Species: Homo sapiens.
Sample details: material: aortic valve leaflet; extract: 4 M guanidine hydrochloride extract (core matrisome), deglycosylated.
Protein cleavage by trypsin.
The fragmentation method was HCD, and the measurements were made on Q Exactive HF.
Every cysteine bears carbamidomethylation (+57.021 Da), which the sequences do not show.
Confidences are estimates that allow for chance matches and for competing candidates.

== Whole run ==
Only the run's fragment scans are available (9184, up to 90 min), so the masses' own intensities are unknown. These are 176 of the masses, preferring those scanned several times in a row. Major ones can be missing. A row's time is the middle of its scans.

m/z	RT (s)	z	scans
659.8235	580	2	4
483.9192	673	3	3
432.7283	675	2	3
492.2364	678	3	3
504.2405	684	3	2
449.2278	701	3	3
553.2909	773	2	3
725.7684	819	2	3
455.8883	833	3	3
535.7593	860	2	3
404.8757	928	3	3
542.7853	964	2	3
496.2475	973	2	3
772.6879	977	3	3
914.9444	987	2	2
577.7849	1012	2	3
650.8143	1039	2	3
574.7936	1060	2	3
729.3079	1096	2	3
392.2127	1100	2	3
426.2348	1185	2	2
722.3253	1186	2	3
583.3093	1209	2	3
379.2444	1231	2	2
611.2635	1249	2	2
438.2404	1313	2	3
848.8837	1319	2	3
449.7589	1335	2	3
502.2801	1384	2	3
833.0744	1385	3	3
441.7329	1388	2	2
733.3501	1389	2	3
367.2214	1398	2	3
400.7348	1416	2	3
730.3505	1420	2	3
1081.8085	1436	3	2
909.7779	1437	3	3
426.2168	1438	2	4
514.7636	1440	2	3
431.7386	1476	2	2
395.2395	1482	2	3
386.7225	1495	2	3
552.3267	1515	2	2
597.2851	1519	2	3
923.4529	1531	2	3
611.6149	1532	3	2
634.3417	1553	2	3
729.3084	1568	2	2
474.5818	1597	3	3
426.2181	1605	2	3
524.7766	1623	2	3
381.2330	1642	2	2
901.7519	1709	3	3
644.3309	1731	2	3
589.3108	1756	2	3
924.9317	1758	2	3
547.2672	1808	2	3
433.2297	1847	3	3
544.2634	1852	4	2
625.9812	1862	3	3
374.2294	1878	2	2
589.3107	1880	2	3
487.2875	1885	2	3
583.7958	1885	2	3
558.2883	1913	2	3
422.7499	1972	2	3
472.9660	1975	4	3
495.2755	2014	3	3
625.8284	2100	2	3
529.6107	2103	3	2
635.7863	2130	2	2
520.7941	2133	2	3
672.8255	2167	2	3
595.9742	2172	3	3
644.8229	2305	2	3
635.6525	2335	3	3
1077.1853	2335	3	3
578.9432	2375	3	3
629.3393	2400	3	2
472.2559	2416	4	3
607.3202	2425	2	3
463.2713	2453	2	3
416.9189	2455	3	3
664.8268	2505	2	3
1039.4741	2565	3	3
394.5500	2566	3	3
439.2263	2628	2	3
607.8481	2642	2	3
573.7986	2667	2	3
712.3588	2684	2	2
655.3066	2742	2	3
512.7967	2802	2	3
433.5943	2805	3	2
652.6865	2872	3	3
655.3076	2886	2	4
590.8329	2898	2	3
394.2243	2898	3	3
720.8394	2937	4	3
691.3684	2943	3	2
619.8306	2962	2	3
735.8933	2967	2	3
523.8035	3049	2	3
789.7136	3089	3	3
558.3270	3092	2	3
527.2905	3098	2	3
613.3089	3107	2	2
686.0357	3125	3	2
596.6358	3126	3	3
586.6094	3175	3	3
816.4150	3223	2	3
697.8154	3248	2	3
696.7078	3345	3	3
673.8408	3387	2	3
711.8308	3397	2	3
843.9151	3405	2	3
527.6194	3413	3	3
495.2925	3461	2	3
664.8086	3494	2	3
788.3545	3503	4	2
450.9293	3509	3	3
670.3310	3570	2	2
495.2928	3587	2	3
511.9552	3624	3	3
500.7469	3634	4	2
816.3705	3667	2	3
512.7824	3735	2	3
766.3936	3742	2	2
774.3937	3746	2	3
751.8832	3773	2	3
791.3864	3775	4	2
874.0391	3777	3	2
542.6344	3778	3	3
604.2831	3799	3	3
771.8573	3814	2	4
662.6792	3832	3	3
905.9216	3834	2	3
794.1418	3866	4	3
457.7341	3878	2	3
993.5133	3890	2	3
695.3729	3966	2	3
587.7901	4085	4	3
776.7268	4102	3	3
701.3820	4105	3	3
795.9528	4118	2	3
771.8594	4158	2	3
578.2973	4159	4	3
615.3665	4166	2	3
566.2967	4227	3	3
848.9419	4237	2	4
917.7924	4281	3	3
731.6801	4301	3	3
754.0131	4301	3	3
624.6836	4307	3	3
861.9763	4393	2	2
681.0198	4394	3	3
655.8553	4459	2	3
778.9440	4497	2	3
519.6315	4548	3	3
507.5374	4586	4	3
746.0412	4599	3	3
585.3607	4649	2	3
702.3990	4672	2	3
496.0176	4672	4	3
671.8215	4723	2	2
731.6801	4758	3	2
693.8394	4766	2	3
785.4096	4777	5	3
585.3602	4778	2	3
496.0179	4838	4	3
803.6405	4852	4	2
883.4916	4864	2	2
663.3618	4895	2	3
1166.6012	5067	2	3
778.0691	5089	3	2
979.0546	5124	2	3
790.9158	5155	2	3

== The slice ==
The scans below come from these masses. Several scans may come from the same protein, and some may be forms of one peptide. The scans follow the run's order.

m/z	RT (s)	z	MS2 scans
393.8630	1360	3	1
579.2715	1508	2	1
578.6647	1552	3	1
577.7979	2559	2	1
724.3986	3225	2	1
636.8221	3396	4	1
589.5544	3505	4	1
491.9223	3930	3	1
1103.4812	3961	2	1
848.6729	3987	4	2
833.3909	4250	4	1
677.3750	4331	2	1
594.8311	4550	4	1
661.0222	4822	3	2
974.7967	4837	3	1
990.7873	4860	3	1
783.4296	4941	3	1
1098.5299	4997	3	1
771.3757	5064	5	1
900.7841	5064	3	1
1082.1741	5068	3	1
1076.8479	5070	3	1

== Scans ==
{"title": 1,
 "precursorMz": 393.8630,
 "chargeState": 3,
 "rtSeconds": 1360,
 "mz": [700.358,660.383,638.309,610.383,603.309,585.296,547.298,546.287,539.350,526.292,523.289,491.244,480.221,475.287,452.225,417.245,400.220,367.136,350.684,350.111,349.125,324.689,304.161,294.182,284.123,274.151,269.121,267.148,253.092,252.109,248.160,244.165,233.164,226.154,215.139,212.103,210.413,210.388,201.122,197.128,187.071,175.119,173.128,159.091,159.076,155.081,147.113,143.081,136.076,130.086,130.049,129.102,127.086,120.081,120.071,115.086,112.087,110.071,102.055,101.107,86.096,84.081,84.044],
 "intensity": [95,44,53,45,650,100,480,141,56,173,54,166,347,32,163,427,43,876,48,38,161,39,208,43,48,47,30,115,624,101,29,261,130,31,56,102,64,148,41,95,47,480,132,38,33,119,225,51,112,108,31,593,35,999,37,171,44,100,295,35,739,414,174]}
Matches:
1. DHNIPGELER - 99%
From: Myosin-10 (MYH10, P35580)
Assigned peaks: imm(E-H2O) at 84.044; imm(L/I) at 86.096; imm(E) at 102.055; imm(H) at 110.071; imm(R-NH3) at 112.087; int PG-CO at 127.086; int PG at 155.081; int GE-CO at 159.076; y1 at 175.119; int GE at 187.071; int HN at 252.109; b2 at 253.092; int PGE at 284.123; y2 at 304.161; b3-H2O at 349.125; b3-NH3 at 350.111; y6++ at 350.684; b3 at 367.136; y3-NH3 at 400.220; y3 at 417.245; a4 at 452.225; b4 at 480.221; y4 at 546.287; y5-H2O at 585.296; y5 at 603.309; y6 at 700.358

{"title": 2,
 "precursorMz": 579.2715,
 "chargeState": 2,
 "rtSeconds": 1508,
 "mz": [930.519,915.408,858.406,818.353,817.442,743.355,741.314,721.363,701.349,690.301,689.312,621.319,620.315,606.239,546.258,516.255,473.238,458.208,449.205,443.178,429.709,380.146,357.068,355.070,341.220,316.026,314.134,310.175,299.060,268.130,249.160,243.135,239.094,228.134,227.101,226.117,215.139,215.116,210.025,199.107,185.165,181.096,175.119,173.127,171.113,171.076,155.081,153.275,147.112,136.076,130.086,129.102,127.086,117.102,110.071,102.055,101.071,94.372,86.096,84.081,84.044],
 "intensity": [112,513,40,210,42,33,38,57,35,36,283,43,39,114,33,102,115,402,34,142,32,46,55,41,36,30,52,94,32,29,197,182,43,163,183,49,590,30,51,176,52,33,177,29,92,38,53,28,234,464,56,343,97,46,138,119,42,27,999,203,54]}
Matches:
1. LEPESEYYK - 99%
From: Angiopoietin-related protein 2 (ANGPTL2, Q9UKU9)
Assigned peaks: imm(E-H2O) at 84.044; imm(K-NH3) at 84.081; imm(L/I) at 86.096; imm(E) at 102.055; y1-H2O at 129.102; y1-NH3 at 130.086; imm(Y) at 136.076; y1 at 147.112; int EP-CO at 199.107; a2 at 215.139; int EP at 227.101; b2 at 243.135; y2 at 310.175; int PES at 314.134; int SEY at 380.146; int EPES at 443.178; y7-H2O++ at 449.205; y7++ at 458.208; y3 at 473.238; int PESEY at 606.239; y5 at 689.312; y6 at 818.353; y7 at 915.408

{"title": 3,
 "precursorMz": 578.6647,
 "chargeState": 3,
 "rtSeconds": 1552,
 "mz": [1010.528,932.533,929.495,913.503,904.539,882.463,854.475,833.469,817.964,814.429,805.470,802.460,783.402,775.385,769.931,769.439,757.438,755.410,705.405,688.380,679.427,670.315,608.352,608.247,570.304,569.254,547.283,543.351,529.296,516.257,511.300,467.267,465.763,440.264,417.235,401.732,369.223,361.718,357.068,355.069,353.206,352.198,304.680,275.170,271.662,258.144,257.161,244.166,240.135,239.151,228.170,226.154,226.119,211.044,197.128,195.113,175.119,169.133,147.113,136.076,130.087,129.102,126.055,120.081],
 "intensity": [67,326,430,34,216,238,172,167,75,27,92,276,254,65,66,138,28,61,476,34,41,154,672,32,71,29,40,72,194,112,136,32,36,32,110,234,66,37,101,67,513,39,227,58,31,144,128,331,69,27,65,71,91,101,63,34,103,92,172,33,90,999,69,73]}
Matches:
1. VPSARPVPQPPPAAPPR - 99%
From: Angiopoietin-related protein 2 (ANGPTL2, Q9UKU9)
Assigned peaks: a2 at 169.133; y1 at 175.119; b2 at 197.128; int PAA at 240.135; b6++ at 304.680; y3-NH3 at 352.198; y7++ at 353.206; y3 at 369.223; y8++ at 401.732; y4 at 440.264; y9++ at 465.763; b5 at 511.300; b6 at 608.352; y7-NH3 at 688.380; y7 at 705.405; y15++ at 769.439; y8 at 802.460; y16++ at 817.964; a9 at 904.539; b9 at 932.533

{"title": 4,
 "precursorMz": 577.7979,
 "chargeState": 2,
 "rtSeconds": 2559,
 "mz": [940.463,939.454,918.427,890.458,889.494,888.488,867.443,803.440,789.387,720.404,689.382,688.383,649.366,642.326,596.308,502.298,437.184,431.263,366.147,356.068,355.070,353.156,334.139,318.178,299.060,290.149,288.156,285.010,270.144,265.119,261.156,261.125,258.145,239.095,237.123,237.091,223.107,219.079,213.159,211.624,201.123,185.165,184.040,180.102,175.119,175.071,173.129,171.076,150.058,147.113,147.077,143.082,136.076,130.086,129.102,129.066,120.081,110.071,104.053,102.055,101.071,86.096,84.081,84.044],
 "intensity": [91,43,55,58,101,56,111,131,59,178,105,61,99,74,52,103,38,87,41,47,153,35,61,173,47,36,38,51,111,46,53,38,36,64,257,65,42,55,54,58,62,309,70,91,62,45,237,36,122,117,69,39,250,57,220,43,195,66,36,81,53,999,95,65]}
Matches:
1. SSIM[Oxidation]AFAIGNK - 99%
From: Collagen alpha-3(VI) chain (COL6A3, P12111)
Assigned peaks: imm(K-NH3) at 84.081; imm(L/I) at 86.096; imm(M) at 104.053; imm(F) at 120.081; y1-H2O at 129.102; y1-NH3 at 130.086; a2 at 147.077; y1 at 147.113; b2 at 175.071; y2 at 261.156; b3-H2O at 270.144; b3 at 288.156; int AFA at 290.149; y3 at 318.178; int M[Oxidation]AF at 366.147; y4 at 431.263; int M[Oxidation]AFA at 437.184; y5 at 502.298; y6 at 649.366; y7 at 720.404; y8-CH4SO at 803.440; y8 at 867.443

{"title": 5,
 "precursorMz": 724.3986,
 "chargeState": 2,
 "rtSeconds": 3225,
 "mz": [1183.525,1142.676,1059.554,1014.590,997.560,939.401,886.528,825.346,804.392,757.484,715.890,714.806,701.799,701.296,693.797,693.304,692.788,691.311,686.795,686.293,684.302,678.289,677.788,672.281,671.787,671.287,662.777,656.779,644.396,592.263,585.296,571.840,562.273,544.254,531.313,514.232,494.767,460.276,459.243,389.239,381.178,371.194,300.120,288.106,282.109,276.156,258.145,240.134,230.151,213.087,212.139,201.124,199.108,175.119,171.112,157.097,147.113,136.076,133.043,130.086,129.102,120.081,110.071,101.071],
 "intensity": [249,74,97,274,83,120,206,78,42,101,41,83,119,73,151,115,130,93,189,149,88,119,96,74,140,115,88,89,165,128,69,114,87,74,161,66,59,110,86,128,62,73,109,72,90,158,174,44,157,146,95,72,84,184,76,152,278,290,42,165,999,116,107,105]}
Matches:
1. KRIM[Oxidation]VLDCQLR - 60%
2. RFTPESLVEIEK - 10%
3. something unlisted - 30%
From: Syntaxin-binding protein 4 (STXBP4, Q6ZWJ1), if the peptide is right
Assigned peaks under the best match: imm(Q) at 101.071; imm(C(cam)) at 133.043; y1 at 175.119; b5 at 644.396; y5 at 691.311; precursor-NH3++ at 715.890; b6 at 757.484; y6 at 804.392

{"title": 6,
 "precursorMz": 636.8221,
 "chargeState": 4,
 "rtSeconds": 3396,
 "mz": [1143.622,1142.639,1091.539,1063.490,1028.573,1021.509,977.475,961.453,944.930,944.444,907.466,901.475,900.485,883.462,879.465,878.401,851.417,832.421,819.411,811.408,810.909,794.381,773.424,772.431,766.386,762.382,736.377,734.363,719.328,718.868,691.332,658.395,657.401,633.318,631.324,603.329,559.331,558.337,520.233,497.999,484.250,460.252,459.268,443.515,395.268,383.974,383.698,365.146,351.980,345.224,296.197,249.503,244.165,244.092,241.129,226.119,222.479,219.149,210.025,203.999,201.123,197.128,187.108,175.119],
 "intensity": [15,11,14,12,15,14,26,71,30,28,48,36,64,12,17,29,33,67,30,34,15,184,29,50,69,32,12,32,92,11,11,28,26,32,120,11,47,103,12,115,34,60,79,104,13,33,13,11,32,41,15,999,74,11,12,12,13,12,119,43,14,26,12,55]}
Matches:
1. TRPEFYLNSYMNKQDVVNAVR - 99%
From: Collagen alpha-3(VI) chain (COL6A3, P12111)
Assigned peaks: y1 at 175.119; b2-NH3 at 241.129; y3 at 345.224; int NSY at 365.146; y4 at 459.268; b4 at 484.250; y5 at 558.337; b5 at 631.324; y6 at 657.401; y12++ at 718.868; y13++ at 762.382; a6 at 766.386; y7 at 772.431; b6 at 794.381; y14++ at 819.411; b14-NH3++ at 878.401; a7 at 879.465; y8-NH3 at 883.462; y8 at 900.485; b7 at 907.466; b15++ at 944.444; b8 at 1021.509; y9 at 1028.573; b18-H2O++ at 1091.539; y10 at 1142.639

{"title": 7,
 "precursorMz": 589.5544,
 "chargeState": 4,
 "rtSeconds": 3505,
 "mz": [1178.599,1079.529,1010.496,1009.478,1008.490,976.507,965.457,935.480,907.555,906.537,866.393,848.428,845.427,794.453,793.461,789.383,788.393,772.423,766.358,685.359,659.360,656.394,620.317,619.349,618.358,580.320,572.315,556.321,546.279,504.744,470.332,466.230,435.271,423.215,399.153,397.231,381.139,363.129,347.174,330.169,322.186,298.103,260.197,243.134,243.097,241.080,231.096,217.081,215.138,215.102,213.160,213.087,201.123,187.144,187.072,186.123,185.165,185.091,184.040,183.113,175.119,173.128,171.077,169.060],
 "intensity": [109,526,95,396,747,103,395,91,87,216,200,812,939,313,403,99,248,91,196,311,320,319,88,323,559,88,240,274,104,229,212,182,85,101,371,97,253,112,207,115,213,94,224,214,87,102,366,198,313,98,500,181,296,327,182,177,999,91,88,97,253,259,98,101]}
Matches:
1. VLVTGKTAEYDVAYGESHLFR - 99%
From: Collagen alpha-1(VI) chain (COL6A1, P12109)
Assigned peaks: y1 at 175.119; a2 at 185.165; b2 at 213.160; y2 at 322.186; y7++ at 423.215; y3 at 435.271; y8++ at 504.744; y5 at 659.360; y6 at 788.393; y7 at 845.427; y8 at 1008.490; y9 at 1079.529; y10 at 1178.599
Probable co-eluting peptide: EGETITEVIHGEPIIK (3+, m/z 588.98): b2 at 187.072; y2 at 260.197; y4 at 470.332; y6 at 656.394; y7 at 793.461; y8 at 906.537

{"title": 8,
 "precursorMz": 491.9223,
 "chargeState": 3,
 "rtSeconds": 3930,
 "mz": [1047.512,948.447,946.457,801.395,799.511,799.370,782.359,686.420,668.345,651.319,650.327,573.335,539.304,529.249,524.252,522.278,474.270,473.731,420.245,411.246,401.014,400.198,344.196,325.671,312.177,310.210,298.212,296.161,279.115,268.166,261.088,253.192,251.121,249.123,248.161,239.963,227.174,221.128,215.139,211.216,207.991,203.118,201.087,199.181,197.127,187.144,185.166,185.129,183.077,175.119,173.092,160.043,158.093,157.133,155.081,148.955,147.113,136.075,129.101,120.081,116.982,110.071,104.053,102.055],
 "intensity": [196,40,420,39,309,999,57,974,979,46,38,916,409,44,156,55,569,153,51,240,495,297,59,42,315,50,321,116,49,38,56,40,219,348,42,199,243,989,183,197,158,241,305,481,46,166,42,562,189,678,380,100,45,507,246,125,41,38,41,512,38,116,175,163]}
Matches:
1. EALLTFMEQVHR - 99%
From: Adipocyte enhancer-binding protein 1 (AEBP1, Q8IUX7)
Assigned peaks: a1 at 102.055; imm(M) at 104.053; imm(H) at 110.071; imm(F) at 120.081; y1-NH3 at 158.093; a2 at 173.092; y1 at 175.119; b2-H2O at 183.077; b2 at 201.087; b3-H2O at 296.161; int ALL at 298.212; y2 at 312.177; y5-H2O++ at 325.671; y6++ at 400.198; y3 at 411.246; y7++ at 473.731; y4-NH3 at 522.278; y8++ at 524.252; y4 at 539.304; b11++ at 650.327; y5-NH3 at 651.319; y5 at 668.345; y6-NH3 at 782.359; y7 at 946.457; y8 at 1047.512

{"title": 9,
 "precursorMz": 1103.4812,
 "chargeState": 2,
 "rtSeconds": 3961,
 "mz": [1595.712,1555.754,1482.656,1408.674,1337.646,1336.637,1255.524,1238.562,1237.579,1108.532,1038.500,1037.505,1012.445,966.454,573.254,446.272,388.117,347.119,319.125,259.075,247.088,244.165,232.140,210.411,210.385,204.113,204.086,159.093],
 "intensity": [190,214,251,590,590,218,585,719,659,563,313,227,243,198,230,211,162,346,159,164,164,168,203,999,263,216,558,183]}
Matches:
1. WCYTLNIQDGEATCYSPK - 90%
From: Sushi repeat-containing protein SRPX2 (SRPX2, O60687)
Assigned peaks: imm(W) at 159.093; y2 at 244.165; a2 at 319.125; b2 at 347.119; y9 at 1012.445; y11 at 1255.524; y13 at 1482.656; y14 at 1595.712

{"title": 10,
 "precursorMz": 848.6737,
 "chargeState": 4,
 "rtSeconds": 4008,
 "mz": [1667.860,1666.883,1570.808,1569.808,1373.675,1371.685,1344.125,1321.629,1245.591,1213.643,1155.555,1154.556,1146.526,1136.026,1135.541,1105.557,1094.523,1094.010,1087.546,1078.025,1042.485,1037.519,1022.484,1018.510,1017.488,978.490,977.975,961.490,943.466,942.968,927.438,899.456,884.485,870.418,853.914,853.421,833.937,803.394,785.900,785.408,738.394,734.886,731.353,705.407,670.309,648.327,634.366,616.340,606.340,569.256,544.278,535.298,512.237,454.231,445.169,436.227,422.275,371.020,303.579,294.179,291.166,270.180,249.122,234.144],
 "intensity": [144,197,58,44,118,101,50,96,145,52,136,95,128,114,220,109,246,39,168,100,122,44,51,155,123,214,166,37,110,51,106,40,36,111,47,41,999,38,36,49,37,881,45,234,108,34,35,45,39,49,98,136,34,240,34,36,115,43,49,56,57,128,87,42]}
Matches:
1. VAVVQHAPSESVDNASMPPVKVEFSLTDYGSK picked at isotope +3 - 55%
2. VAVVQHAPSESVDN[Deamidated]ASMPPVKVEFSLTDYGSK picked at isotope +2 - 45%
From: Collagen alpha-3(VI) chain (COL6A3, P12111)
Assigned peaks under the best match: y2 at 234.144; b3 at 270.180; y3 at 291.166; int PPV at 294.179; int PPVK at 422.275; int VQHA at 436.227; y4 at 454.231; b11-H2O++ at 544.278; y5 at 569.256; b6 at 634.366; y6 at 670.309; b7 at 705.407; y14++ at 785.408; y15++ at 833.937; y8 at 870.418; y16++ at 899.456; y17++ at 942.968; y17++ iso1 at 943.466; y18++ at 978.490; y9 at 1017.488; b11-H2O at 1087.546; b11 at 1105.557; y10 at 1146.526; y11 at 1245.591; y12 at 1373.675; y14 at 1569.808; y14 iso1 at 1570.808; y15 at 1666.883

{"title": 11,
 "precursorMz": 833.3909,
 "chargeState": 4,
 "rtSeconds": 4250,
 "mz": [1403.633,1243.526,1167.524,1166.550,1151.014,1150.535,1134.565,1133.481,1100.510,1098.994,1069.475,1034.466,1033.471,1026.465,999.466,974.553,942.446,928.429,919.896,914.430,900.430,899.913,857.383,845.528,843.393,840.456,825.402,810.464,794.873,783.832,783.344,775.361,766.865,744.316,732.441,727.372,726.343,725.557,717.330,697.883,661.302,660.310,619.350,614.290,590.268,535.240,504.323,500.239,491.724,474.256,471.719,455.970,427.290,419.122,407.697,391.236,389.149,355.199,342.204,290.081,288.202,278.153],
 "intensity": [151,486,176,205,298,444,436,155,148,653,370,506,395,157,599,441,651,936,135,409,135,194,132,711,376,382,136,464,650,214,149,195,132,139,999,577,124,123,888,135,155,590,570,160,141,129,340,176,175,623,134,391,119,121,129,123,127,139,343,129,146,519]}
Matches:
1. GYRGPEGPQGPP[Oxidation]GHQGPP[Oxidation]GPDECEILDIIMK - 70%
2. something unlisted - 30%
From: Collagen alpha-1(VI) chain (COL6A1, P12109), if the peptide is right
Assigned peaks: y2 at 278.153; int EC at 290.081; int ILD at 342.204; y3 at 391.236; b8++ at 407.697; int ECE at 419.122; b9++ at 471.719; b10-NH3++ at 491.724; b10++ at 500.239; y4 at 504.323; int PP[Oxidation]GHQG at 590.268; y5 at 619.350; b6 at 660.310; b7 at 717.330; y6 at 732.441; y13++ at 766.865; b16++ at 794.873; b17++ at 843.393; y7 at 845.528; b18++ at 899.913; y16++ at 900.430; b19++ at 928.429; b9 at 942.446; y8 at 974.553; b10 at 999.466; b21++ at 1034.466; b22++ at 1098.994; y21++ at 1166.550; b24++ at 1243.526; b14 at 1403.633

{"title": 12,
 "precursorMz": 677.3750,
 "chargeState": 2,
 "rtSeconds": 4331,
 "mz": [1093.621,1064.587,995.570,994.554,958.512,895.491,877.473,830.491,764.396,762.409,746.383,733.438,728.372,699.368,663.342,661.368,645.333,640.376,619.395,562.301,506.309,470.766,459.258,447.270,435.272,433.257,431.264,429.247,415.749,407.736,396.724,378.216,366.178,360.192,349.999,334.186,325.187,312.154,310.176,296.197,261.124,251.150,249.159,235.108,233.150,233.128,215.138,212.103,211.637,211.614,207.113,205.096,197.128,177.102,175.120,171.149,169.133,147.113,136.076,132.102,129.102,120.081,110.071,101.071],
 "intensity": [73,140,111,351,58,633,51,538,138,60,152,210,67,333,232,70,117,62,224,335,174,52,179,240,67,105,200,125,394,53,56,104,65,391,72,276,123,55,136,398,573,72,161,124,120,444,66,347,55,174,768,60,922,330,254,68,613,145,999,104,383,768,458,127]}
Matches:
1. YPVVPVHLDTTI - 99%
From: Eosinophil cationic protein (RNASE3, P12724)
Assigned peaks: imm(H) at 110.071; y1 at 132.102; imm(Y) at 136.076; y2-H2O at 215.138; a2 at 233.128; y2 at 233.150; b2 at 261.124; int PVV at 296.197; int PVH at 334.186; b3 at 360.192; int HLD at 366.178; b7++ at 396.724; a4 at 431.264; int VPVH at 433.257; int PVHL at 447.270; b4 at 459.258; int PVHLD at 562.301; int PVHLDT at 663.342; y6 at 699.368; y8-H2O at 877.473; y8 at 895.491; y9 at 994.554; y10 at 1093.621

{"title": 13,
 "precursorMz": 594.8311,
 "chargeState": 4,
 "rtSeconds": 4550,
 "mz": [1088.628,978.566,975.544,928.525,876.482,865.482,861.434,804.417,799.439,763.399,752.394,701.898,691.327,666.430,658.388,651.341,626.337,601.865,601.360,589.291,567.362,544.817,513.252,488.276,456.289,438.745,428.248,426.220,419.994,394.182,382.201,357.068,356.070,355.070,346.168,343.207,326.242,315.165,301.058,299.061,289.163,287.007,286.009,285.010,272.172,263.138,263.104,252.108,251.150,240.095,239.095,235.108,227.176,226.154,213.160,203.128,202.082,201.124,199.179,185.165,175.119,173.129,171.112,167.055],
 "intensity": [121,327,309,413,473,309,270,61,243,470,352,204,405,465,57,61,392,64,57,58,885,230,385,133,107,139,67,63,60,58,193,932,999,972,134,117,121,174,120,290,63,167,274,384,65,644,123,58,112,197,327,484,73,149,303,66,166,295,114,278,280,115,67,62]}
Matches:
1. GLPKN[Deamidated]SFNISNLLVLHLSHNR picked at isotope +2 - 45%
2. GLPKNSFN[Deamidated]ISNLLVLHLSHNR picked at isotope +2 - 40%
3. something unlisted - 15%
From: Prolargin (PRELP, P51888)
Assigned peaks under the best match: b2 at 171.112; y1 at 175.119; y2 at 289.163; int NIS at 315.165; int LLV at 326.242; y6++ at 382.201; y3 at 426.220; int ISNL at 428.248; y7++ at 438.745; y8++ at 488.276; y4 at 513.252; y9++ at 544.817; y10++ at 601.360; y10++ iso1 at 601.865; y5 at 626.337; y11++ at 658.388; y12++ at 701.898; y6 at 763.399; y7 at 876.482; y8 at 975.544; y9 at 1088.628

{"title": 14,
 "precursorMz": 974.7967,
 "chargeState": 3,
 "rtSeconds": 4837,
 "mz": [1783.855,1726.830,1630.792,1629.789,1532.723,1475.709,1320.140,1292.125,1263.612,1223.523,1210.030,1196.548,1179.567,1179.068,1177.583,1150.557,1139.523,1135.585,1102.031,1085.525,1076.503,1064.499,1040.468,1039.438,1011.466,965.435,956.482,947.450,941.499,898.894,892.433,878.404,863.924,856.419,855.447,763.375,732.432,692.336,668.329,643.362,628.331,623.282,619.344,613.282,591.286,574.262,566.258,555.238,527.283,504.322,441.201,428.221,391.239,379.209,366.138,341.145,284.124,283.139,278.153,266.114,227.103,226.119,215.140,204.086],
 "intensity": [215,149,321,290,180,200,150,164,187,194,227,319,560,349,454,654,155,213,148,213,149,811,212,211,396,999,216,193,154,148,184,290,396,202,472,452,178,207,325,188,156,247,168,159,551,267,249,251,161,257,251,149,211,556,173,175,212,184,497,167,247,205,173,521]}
Matches:
1. GPEGPQGPPGHQGPPGPDECEILDIIMK - 99%
From: Collagen alpha-1(VI) chain (COL6A1, P12109)
Assigned peaks: int PQ at 226.119; int PE at 227.103; b3-H2O at 266.114; y2 at 278.153; int GPQ at 283.139; b3 at 284.124; b4 at 341.145; y3 at 391.239; y4 at 504.322; b6 at 566.258; y5 at 619.344; b7 at 623.282; y6 at 732.432; y15++ at 863.924; y16++ at 892.433; y17-H2O++ at 947.450; b11 at 1011.466; b21++ at 1039.438; y20++ at 1102.031; b12 at 1139.523; y21++ at 1150.557; y22++ at 1179.068; y22++ iso1 at 1179.567; b13 at 1196.548; b24++ at 1210.030; y25++ at 1320.140; y12 at 1475.709; y13 at 1532.723; y14 at 1629.789; y14 iso1 at 1630.792; y15 at 1726.830; y16 at 1783.855

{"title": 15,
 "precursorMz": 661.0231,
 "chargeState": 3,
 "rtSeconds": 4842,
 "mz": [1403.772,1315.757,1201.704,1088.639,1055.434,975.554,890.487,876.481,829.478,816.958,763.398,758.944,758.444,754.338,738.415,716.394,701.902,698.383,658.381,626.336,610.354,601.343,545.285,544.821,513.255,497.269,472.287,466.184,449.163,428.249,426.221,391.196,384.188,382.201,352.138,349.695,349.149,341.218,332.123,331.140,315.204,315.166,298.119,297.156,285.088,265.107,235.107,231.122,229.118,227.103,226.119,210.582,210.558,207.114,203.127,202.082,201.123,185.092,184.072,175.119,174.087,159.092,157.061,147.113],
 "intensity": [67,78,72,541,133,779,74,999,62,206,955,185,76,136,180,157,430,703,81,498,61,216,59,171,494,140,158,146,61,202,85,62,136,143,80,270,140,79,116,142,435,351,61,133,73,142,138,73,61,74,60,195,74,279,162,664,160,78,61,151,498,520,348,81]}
Matches:
1. NSFN[Deamidated]ISNLLVLHLSHNR picked at isotope +2 - 75%
2. NSFNISNLLVLHLSHNR picked at isotope +3 - 10%
From: Prolargin (PRELP, P51888)
Assigned peaks under the best match: a2 at 174.087; y1 at 175.119; b2-H2O at 184.072; int IS at 201.123; b2 at 202.082; int SF-CO at 207.114; int N[Deamidated]I at 229.118; int SF at 235.107; int ISN-H2O at 297.156; int ISN at 315.166; b3-H2O at 331.140; b3-NH3 at 332.123; int NLL at 341.218; b3 at 349.149; y6++ at 382.201; y3 at 426.221; int ISNL at 428.249; y4 at 513.255; y9++ at 544.821; y5 at 626.336; y11++ at 658.381; y12++ at 701.902; y13++ at 758.444; y13++ iso1 at 758.944; y6 at 763.398; y7 at 876.481; y8 at 975.554; y9 at 1088.639; y10 at 1201.704; y11 at 1315.757

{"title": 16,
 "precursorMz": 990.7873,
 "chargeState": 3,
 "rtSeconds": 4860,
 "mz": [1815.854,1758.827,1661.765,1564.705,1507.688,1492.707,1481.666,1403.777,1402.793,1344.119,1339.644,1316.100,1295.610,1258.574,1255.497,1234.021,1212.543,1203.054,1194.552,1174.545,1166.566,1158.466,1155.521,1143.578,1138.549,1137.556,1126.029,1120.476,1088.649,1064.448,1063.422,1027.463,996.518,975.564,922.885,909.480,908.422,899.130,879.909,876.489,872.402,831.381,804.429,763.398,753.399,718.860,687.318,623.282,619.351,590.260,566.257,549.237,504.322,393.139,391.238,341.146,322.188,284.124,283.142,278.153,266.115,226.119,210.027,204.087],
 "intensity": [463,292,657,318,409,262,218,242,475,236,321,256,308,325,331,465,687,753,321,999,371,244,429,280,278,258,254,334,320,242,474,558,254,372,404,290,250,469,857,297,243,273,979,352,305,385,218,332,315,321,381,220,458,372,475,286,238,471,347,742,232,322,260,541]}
Compared with scan 14, this peptide measures about 47.97 Da heavier. Shared peaks include scan 14's b3, b4, b6, b7, y2, y3, y4 and y5. Moved by the same mass, divided by the ion's charge: that scan's b21++ to 1063.422, b24++ to 1234.021, y20++ to 1126.029, y21++ to 1174.545, y22++ to 1203.054.
Matches:
1. GPEGPQGPP[Oxidation]GHQGPP[Oxidation]GP[Oxidation]DECEILDIIMK - 65%
2. GPEGPQGPP[Oxidation]GHQGP[Oxidation]P[Oxidation]GPDECEILDIIMK - 5%
3. something unlisted - 30%
From: Collagen alpha-1(VI) chain (COL6A1, P12109), if the peptide is right
Assigned peaks under the best match: int PQ at 226.119; b3-H2O at 266.115; y2 at 278.153; int GPQ at 283.142; b3 at 284.124; b4 at 341.146; y3 at 391.238; y4 at 504.322; b6-NH3 at 549.237; b6 at 566.257; y5 at 619.351; b7 at 623.282; y14++ at 831.381; b10-H2O at 872.402; y15++ at 879.909; y16++ at 908.422; b11 at 1027.463; b21++ at 1063.422; y20++ at 1126.029; b12 at 1155.521; y21++ at 1174.545; b13-H2O at 1194.552; y22++ at 1203.054; b13 at 1212.543; b24++ at 1234.021; y23-NH3++ at 1258.574; y25++ at 1344.119; y14 at 1661.765; y15 at 1758.827; y16 at 1815.854

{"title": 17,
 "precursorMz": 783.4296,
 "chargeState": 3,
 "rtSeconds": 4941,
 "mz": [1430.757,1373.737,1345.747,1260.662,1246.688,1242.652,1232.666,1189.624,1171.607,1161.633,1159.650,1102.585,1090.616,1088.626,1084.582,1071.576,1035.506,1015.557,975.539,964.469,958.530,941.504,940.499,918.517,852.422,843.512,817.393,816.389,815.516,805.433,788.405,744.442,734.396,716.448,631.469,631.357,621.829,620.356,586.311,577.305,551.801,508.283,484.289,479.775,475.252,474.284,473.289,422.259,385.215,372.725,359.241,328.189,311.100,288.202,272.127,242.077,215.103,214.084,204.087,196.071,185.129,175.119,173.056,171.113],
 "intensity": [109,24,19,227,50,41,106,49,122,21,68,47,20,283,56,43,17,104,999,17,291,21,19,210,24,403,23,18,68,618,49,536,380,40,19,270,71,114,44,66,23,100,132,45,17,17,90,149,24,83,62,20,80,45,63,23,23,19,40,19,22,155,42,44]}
Matches:
1. RDIVFLVDGSSALGLANFNAIR - 99%
From: Collagen alpha-3(VI) chain (COL6A3, P12111)
Assigned peaks: int LG at 171.113; int DG at 173.056; y1 at 175.119; int AL at 185.129; int VD at 215.103; int VDG at 272.127; y2 at 288.202; int DIV at 328.189; y3 at 359.241; b6++ at 372.725; b3 at 385.215; b7++ at 422.259; y4 at 473.289; int DIVF at 475.252; b8++ at 479.775; b4 at 484.289; b9++ at 508.283; b10++ at 551.801; b11-H2O++ at 586.311; y5 at 620.356; b12-H2O++ at 621.829; b5 at 631.357; a6 at 716.448; y6 at 734.396; b6 at 744.442; y7-NH3 at 788.405; y7 at 805.433; a7 at 815.516; b7 at 843.512; y8 at 918.517; b8-NH3 at 941.504; b8 at 958.530; y9 at 975.539; b9 at 1015.557; b10-H2O at 1084.582; y10 at 1088.626; b10 at 1102.585; y11 at 1159.650; a11 at 1161.633; b11-H2O at 1171.607; b11 at 1189.624; a12 at 1232.666; b12-H2O at 1242.652; y12 at 1246.688; b12 at 1260.662; a13 at 1345.747; b13 at 1373.737; b14 at 1430.757

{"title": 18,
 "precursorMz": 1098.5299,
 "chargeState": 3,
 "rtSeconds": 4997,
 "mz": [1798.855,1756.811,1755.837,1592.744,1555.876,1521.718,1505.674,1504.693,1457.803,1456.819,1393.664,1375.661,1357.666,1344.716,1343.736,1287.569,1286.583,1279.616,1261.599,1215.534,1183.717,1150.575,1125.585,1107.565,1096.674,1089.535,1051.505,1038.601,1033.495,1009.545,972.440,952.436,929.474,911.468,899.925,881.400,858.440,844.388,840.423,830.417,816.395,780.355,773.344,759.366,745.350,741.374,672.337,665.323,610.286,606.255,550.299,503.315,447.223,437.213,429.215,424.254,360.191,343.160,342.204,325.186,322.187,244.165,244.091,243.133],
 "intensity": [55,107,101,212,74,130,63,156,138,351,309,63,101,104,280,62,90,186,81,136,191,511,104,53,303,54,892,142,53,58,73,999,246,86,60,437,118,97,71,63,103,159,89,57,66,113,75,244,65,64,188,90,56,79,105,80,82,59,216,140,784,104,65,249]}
Matches:
1. LEVLGCSVAPVYSYYAQNEVVATDDLDFR - 99%
From: Adipocyte enhancer-binding protein 1 (AEBP1, Q8IUX7)
Assigned peaks: b2 at 243.133; int NE at 244.091; y2 at 322.187; b3 at 342.204; int NEV at 343.160; int PVY at 360.191; y3 at 437.213; int PVYS at 447.223; y4 at 550.299; int PVYSY at 610.286; y5 at 665.323; b6 at 672.337; b7 at 759.366; y6 at 780.355; b8-H2O at 840.423; b8 at 858.440; y7 at 881.400; b9-H2O at 911.468; b9 at 929.474; y8 at 952.436; y9-H2O at 1033.495; y9 at 1051.505; b11 at 1125.585; y10 at 1150.575; y11-H2O at 1261.599; y11 at 1279.616; b13-H2O at 1357.666; y12-H2O at 1375.661; y12 at 1393.664; y13-NH3 at 1504.693; y13 at 1521.718; y14 at 1592.744; y15 at 1755.837
Probable co-eluting peptide: DTTPLNVLCSPGIQVVSVGIK (2+, m/z 1099.10): y5 at 503.315; b7 at 741.374; y11 at 1096.674; y13 at 1343.736; y14 at 1456.819

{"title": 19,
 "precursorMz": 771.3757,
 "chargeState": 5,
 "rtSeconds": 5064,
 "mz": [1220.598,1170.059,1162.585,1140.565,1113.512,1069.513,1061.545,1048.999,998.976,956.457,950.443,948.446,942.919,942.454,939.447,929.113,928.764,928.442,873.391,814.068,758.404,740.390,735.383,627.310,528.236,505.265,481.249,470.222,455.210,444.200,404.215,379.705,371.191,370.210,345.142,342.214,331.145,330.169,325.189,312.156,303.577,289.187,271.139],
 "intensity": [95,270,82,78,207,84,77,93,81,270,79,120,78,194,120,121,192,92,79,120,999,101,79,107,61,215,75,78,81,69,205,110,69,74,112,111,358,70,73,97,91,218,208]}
Matches:
1. VGNVQELSELSEQVLETLH[Oxidation]DAM[Oxidation]HETLCPGVTDAAK - 20%
2. VGNVQELSELSEQVLETLHDAM[Oxidation]H[Oxidation]ETLCPGVTDAAK - 15%
3. something unlisted - 65%
From: Collagen alpha-3(VI) chain (COL6A3, P12111), if the peptide is right
Assigned peaks under the best match: b3 at 271.139; y3 at 289.187; int ELS-H2O at 312.156; int ELS at 330.169; a4 at 342.214; int SEQ at 345.142; b4 at 370.210; y8-NH3++ at 371.191; y8++ at 379.705; y4 at 404.215; int PGVTD at 470.222; b5-NH3 at 481.249; y5 at 505.265; b6 at 627.310; b7 at 740.390; y8 at 758.404; y22+++ at 814.068; y25+++ at 928.764; b9-NH3 at 939.447; y17++ at 942.919; b9 at 956.457; b19++ at 1061.545; y22++ at 1220.598

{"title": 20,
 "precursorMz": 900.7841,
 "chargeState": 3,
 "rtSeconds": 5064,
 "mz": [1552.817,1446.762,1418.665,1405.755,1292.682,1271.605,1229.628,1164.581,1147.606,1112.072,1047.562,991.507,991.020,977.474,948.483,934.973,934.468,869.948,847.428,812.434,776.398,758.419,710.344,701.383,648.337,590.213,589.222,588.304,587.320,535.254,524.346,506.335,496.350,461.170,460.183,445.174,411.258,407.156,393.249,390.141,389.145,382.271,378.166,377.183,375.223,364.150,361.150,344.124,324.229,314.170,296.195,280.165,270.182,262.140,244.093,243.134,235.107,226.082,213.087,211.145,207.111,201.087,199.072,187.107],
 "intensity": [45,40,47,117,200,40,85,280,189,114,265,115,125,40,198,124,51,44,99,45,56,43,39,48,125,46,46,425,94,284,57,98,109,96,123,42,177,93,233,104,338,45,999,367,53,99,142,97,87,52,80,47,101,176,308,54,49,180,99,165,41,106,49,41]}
Matches:
1. ENYAELLEDAFLKN[Deamidated]VTAQICIDK picked at isotope +2 - 75%
2. ENYAELLEDAFLKNVTAQICIDK picked at isotope +3 - 15%
From: Collagen alpha-1(VI) chain (COL6A1, P12109)
Assigned peaks under the best match: b2-H2O at 226.082; b2 at 244.093; y2 at 262.140; int AEL at 314.170; int YAE at 364.150; y3 at 375.223; b3-H2O at 389.145; b3 at 407.156; b4-H2O at 460.183; b4-NH3 at 461.170; y4 at 535.254; b5-H2O at 589.222; b5-NH3 at 590.213; y5 at 648.337; y6 at 776.398; y7 at 847.428; y8 at 948.483

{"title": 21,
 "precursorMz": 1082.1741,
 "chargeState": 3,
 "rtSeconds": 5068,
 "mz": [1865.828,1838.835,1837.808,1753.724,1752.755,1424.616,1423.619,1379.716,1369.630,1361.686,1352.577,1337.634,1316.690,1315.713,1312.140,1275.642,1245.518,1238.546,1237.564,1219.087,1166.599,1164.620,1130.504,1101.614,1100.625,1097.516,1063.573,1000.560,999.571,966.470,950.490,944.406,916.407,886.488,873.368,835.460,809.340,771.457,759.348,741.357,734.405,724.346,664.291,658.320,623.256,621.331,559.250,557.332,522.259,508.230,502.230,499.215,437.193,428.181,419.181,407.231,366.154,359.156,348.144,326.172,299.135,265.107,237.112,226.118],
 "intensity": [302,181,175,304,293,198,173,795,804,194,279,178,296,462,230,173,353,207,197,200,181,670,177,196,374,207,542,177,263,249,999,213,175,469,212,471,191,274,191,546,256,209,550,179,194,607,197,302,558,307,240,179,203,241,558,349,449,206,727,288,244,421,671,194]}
Matches:
1. NFTAADWGQ[Deamidated]SRDAEEAISQTIDTIVDM[Oxidation]IK picked at isotope +2 - 90%
From: Collagen alpha-1(VI) chain (COL6A1, P12109)
Assigned peaks: int TAAD at 359.156; y3 at 407.231; y4 at 522.259; y5-CH4SO at 557.332; y5 at 621.331; y6 at 734.405; y7-CH4SO at 771.457; y7 at 835.460; y8-CH4SO at 886.488; y8 at 950.490; y9-CH4SO at 999.571; y9 at 1063.573; y10-CH4SO at 1100.625; y10 at 1164.620; y22++ at 1219.087; y11-NH3 at 1275.642; y23++ at 1312.140; y12-CH4SO at 1315.713; y12-H2O at 1361.686; y24++ at 1369.630; y12 at 1379.716

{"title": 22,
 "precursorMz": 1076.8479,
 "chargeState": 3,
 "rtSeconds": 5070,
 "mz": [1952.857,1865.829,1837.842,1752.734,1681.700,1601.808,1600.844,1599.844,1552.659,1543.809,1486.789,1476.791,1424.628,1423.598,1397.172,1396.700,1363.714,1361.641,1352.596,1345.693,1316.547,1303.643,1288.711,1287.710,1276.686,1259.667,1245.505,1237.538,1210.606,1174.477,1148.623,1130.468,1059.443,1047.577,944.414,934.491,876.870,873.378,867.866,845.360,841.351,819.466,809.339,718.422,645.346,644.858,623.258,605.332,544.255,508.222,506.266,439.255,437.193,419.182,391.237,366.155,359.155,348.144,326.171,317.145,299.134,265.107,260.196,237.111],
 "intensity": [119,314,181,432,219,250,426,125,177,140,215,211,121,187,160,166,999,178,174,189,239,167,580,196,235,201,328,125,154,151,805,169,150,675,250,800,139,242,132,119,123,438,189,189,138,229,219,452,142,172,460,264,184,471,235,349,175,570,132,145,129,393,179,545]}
Matches:
1. NFTAADWGQSRDAEEAISQTIDTIVDMIK picked at isotope +3 - 80%
2. N[Deamidated]FTAADWGQSRDAEEAISQTIDTIVDMIK picked at isotope +2 - 10%
3. NFTAADWGQ[Deamidated]SRDAEEAISQTIDTIVDMIK picked at isotope +2 - 5%
From: Collagen alpha-1(VI) chain (COL6A1, P12109)
Assigned peaks under the best match: y2 at 260.196; int SQT-H2O at 299.134; int SQT at 317.145; int TAAD at 359.155; y3 at 391.237; y4 at 506.266; y5 at 605.332; y6 at 718.422; y7 at 819.466; b8-H2O at 845.360; y8 at 934.491; y9 at 1047.577; y10 at 1148.623; y22++ at 1210.606; y11-NH3 at 1259.667; y11 at 1276.686; y23++ at 1303.643; y12-H2O at 1345.693; y12 at 1363.714; y13 at 1476.791

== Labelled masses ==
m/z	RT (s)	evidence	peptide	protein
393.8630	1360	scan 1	DHNIPGELER	MYH10
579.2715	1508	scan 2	LEPESEYYK	ANGPTL2
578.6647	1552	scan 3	VPSARPVPQPPPAAPPR	ANGPTL2
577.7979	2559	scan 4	SSIM[Oxidation]AFAIGNK	COL6A3
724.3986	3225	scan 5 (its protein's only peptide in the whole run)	KRIM[Oxidation]VLDCQLR (uncertain)	STXBP4, if the peptide is right (rests on one peptide)
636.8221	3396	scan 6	TRPEFYLNSYMNKQDVVNAVR	COL6A3
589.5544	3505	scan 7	VLVTGKTAEYDVAYGESHLFR	COL6A1
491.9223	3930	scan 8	EALLTFMEQVHR	AEBP1
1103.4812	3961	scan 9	WCYTLNIQDGEATCYSPK	SRPX2
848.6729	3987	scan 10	VAVVQHAPSESVDNASMPPVKVEFSLTDYGSK picked at isotope +3 (uncertain)	COL6A3
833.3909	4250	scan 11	GYRGPEGPQGPP[Oxidation]GHQGPP[Oxidation]GPDECEILDIIMK (uncertain)	COL6A1, if the peptide is right
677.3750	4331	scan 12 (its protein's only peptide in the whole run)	YPVVPVHLDTTI	RNASE3 (rests on one peptide)
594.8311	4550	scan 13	GLPKN[Deamidated]SFNISNLLVLHLSHNR picked at isotope +2 (uncertain)	PRELP
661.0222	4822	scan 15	NSFN[Deamidated]ISNLLVLHLSHNR picked at isotope +2 (uncertain)	PRELP
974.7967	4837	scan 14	GPEGPQGPPGHQGPPGPDECEILDIIMK	COL6A1
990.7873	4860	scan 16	GPEGPQGPP[Oxidation]GHQGPP[Oxidation]GP[Oxidation]DECEILDIIMK (uncertain)	COL6A1, if the peptide is right
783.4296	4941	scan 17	RDIVFLVDGSSALGLANFNAIR	COL6A3
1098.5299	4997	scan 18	LEVLGCSVAPVYSYYAQNEVVATDDLDFR	AEBP1
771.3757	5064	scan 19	VGNVQELSELSEQVLETLH[Oxidation]DAM[Oxidation]HETLCPGVTDAAK (only a guess)	COL6A3, if the peptide is right
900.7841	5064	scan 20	ENYAELLEDAFLKN[Deamidated]VTAQICIDK picked at isotope +2 (uncertain)	COL6A1
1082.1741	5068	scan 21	NFTAADWGQ[Deamidated]SRDAEEAISQTIDTIVDM[Oxidation]IK picked at isotope +2	COL6A1
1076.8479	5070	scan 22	NFTAADWGQSRDAEEAISQTIDTIVDMIK picked at isotope +3 (uncertain)	COL6A1

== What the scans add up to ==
- Scans 2 and 3: 2 peptides of Angiopoietin-related protein 2 (ANGPTL2, Q9UKU9). These scans cover residues 207-223 and 386-394 of its 493 residues.
- Scans 4, 6, 10 and 17: 4 peptides of Collagen alpha-3(VI) chain (COL6A3, P12111). These scans cover residues 444-465, 575-585, 1076-1096 and 2664-2695 of its 3177 residues. Scan 19 may belong here too.
- Scans 7, 14, 20, 21 and 22: 4 peptides of Collagen alpha-1(VI) chain (COL6A1, P12109). These scans cover residues 212-240, 575-602, 791-813 and 985-1005 of its 1028 residues. Scans 11 and 16 may belong here too.
- Scans 8 and 18: 2 peptides of Adipocyte enhancer-binding protein 1 (AEBP1, Q8IUX7). These scans cover residues 535-563 and 895-906 of its 1158 residues.
- Scans 13 and 15: 2 peptides of Prolargin (PRELP, P51888). These scans cover residues 282-302 of its 382 residues.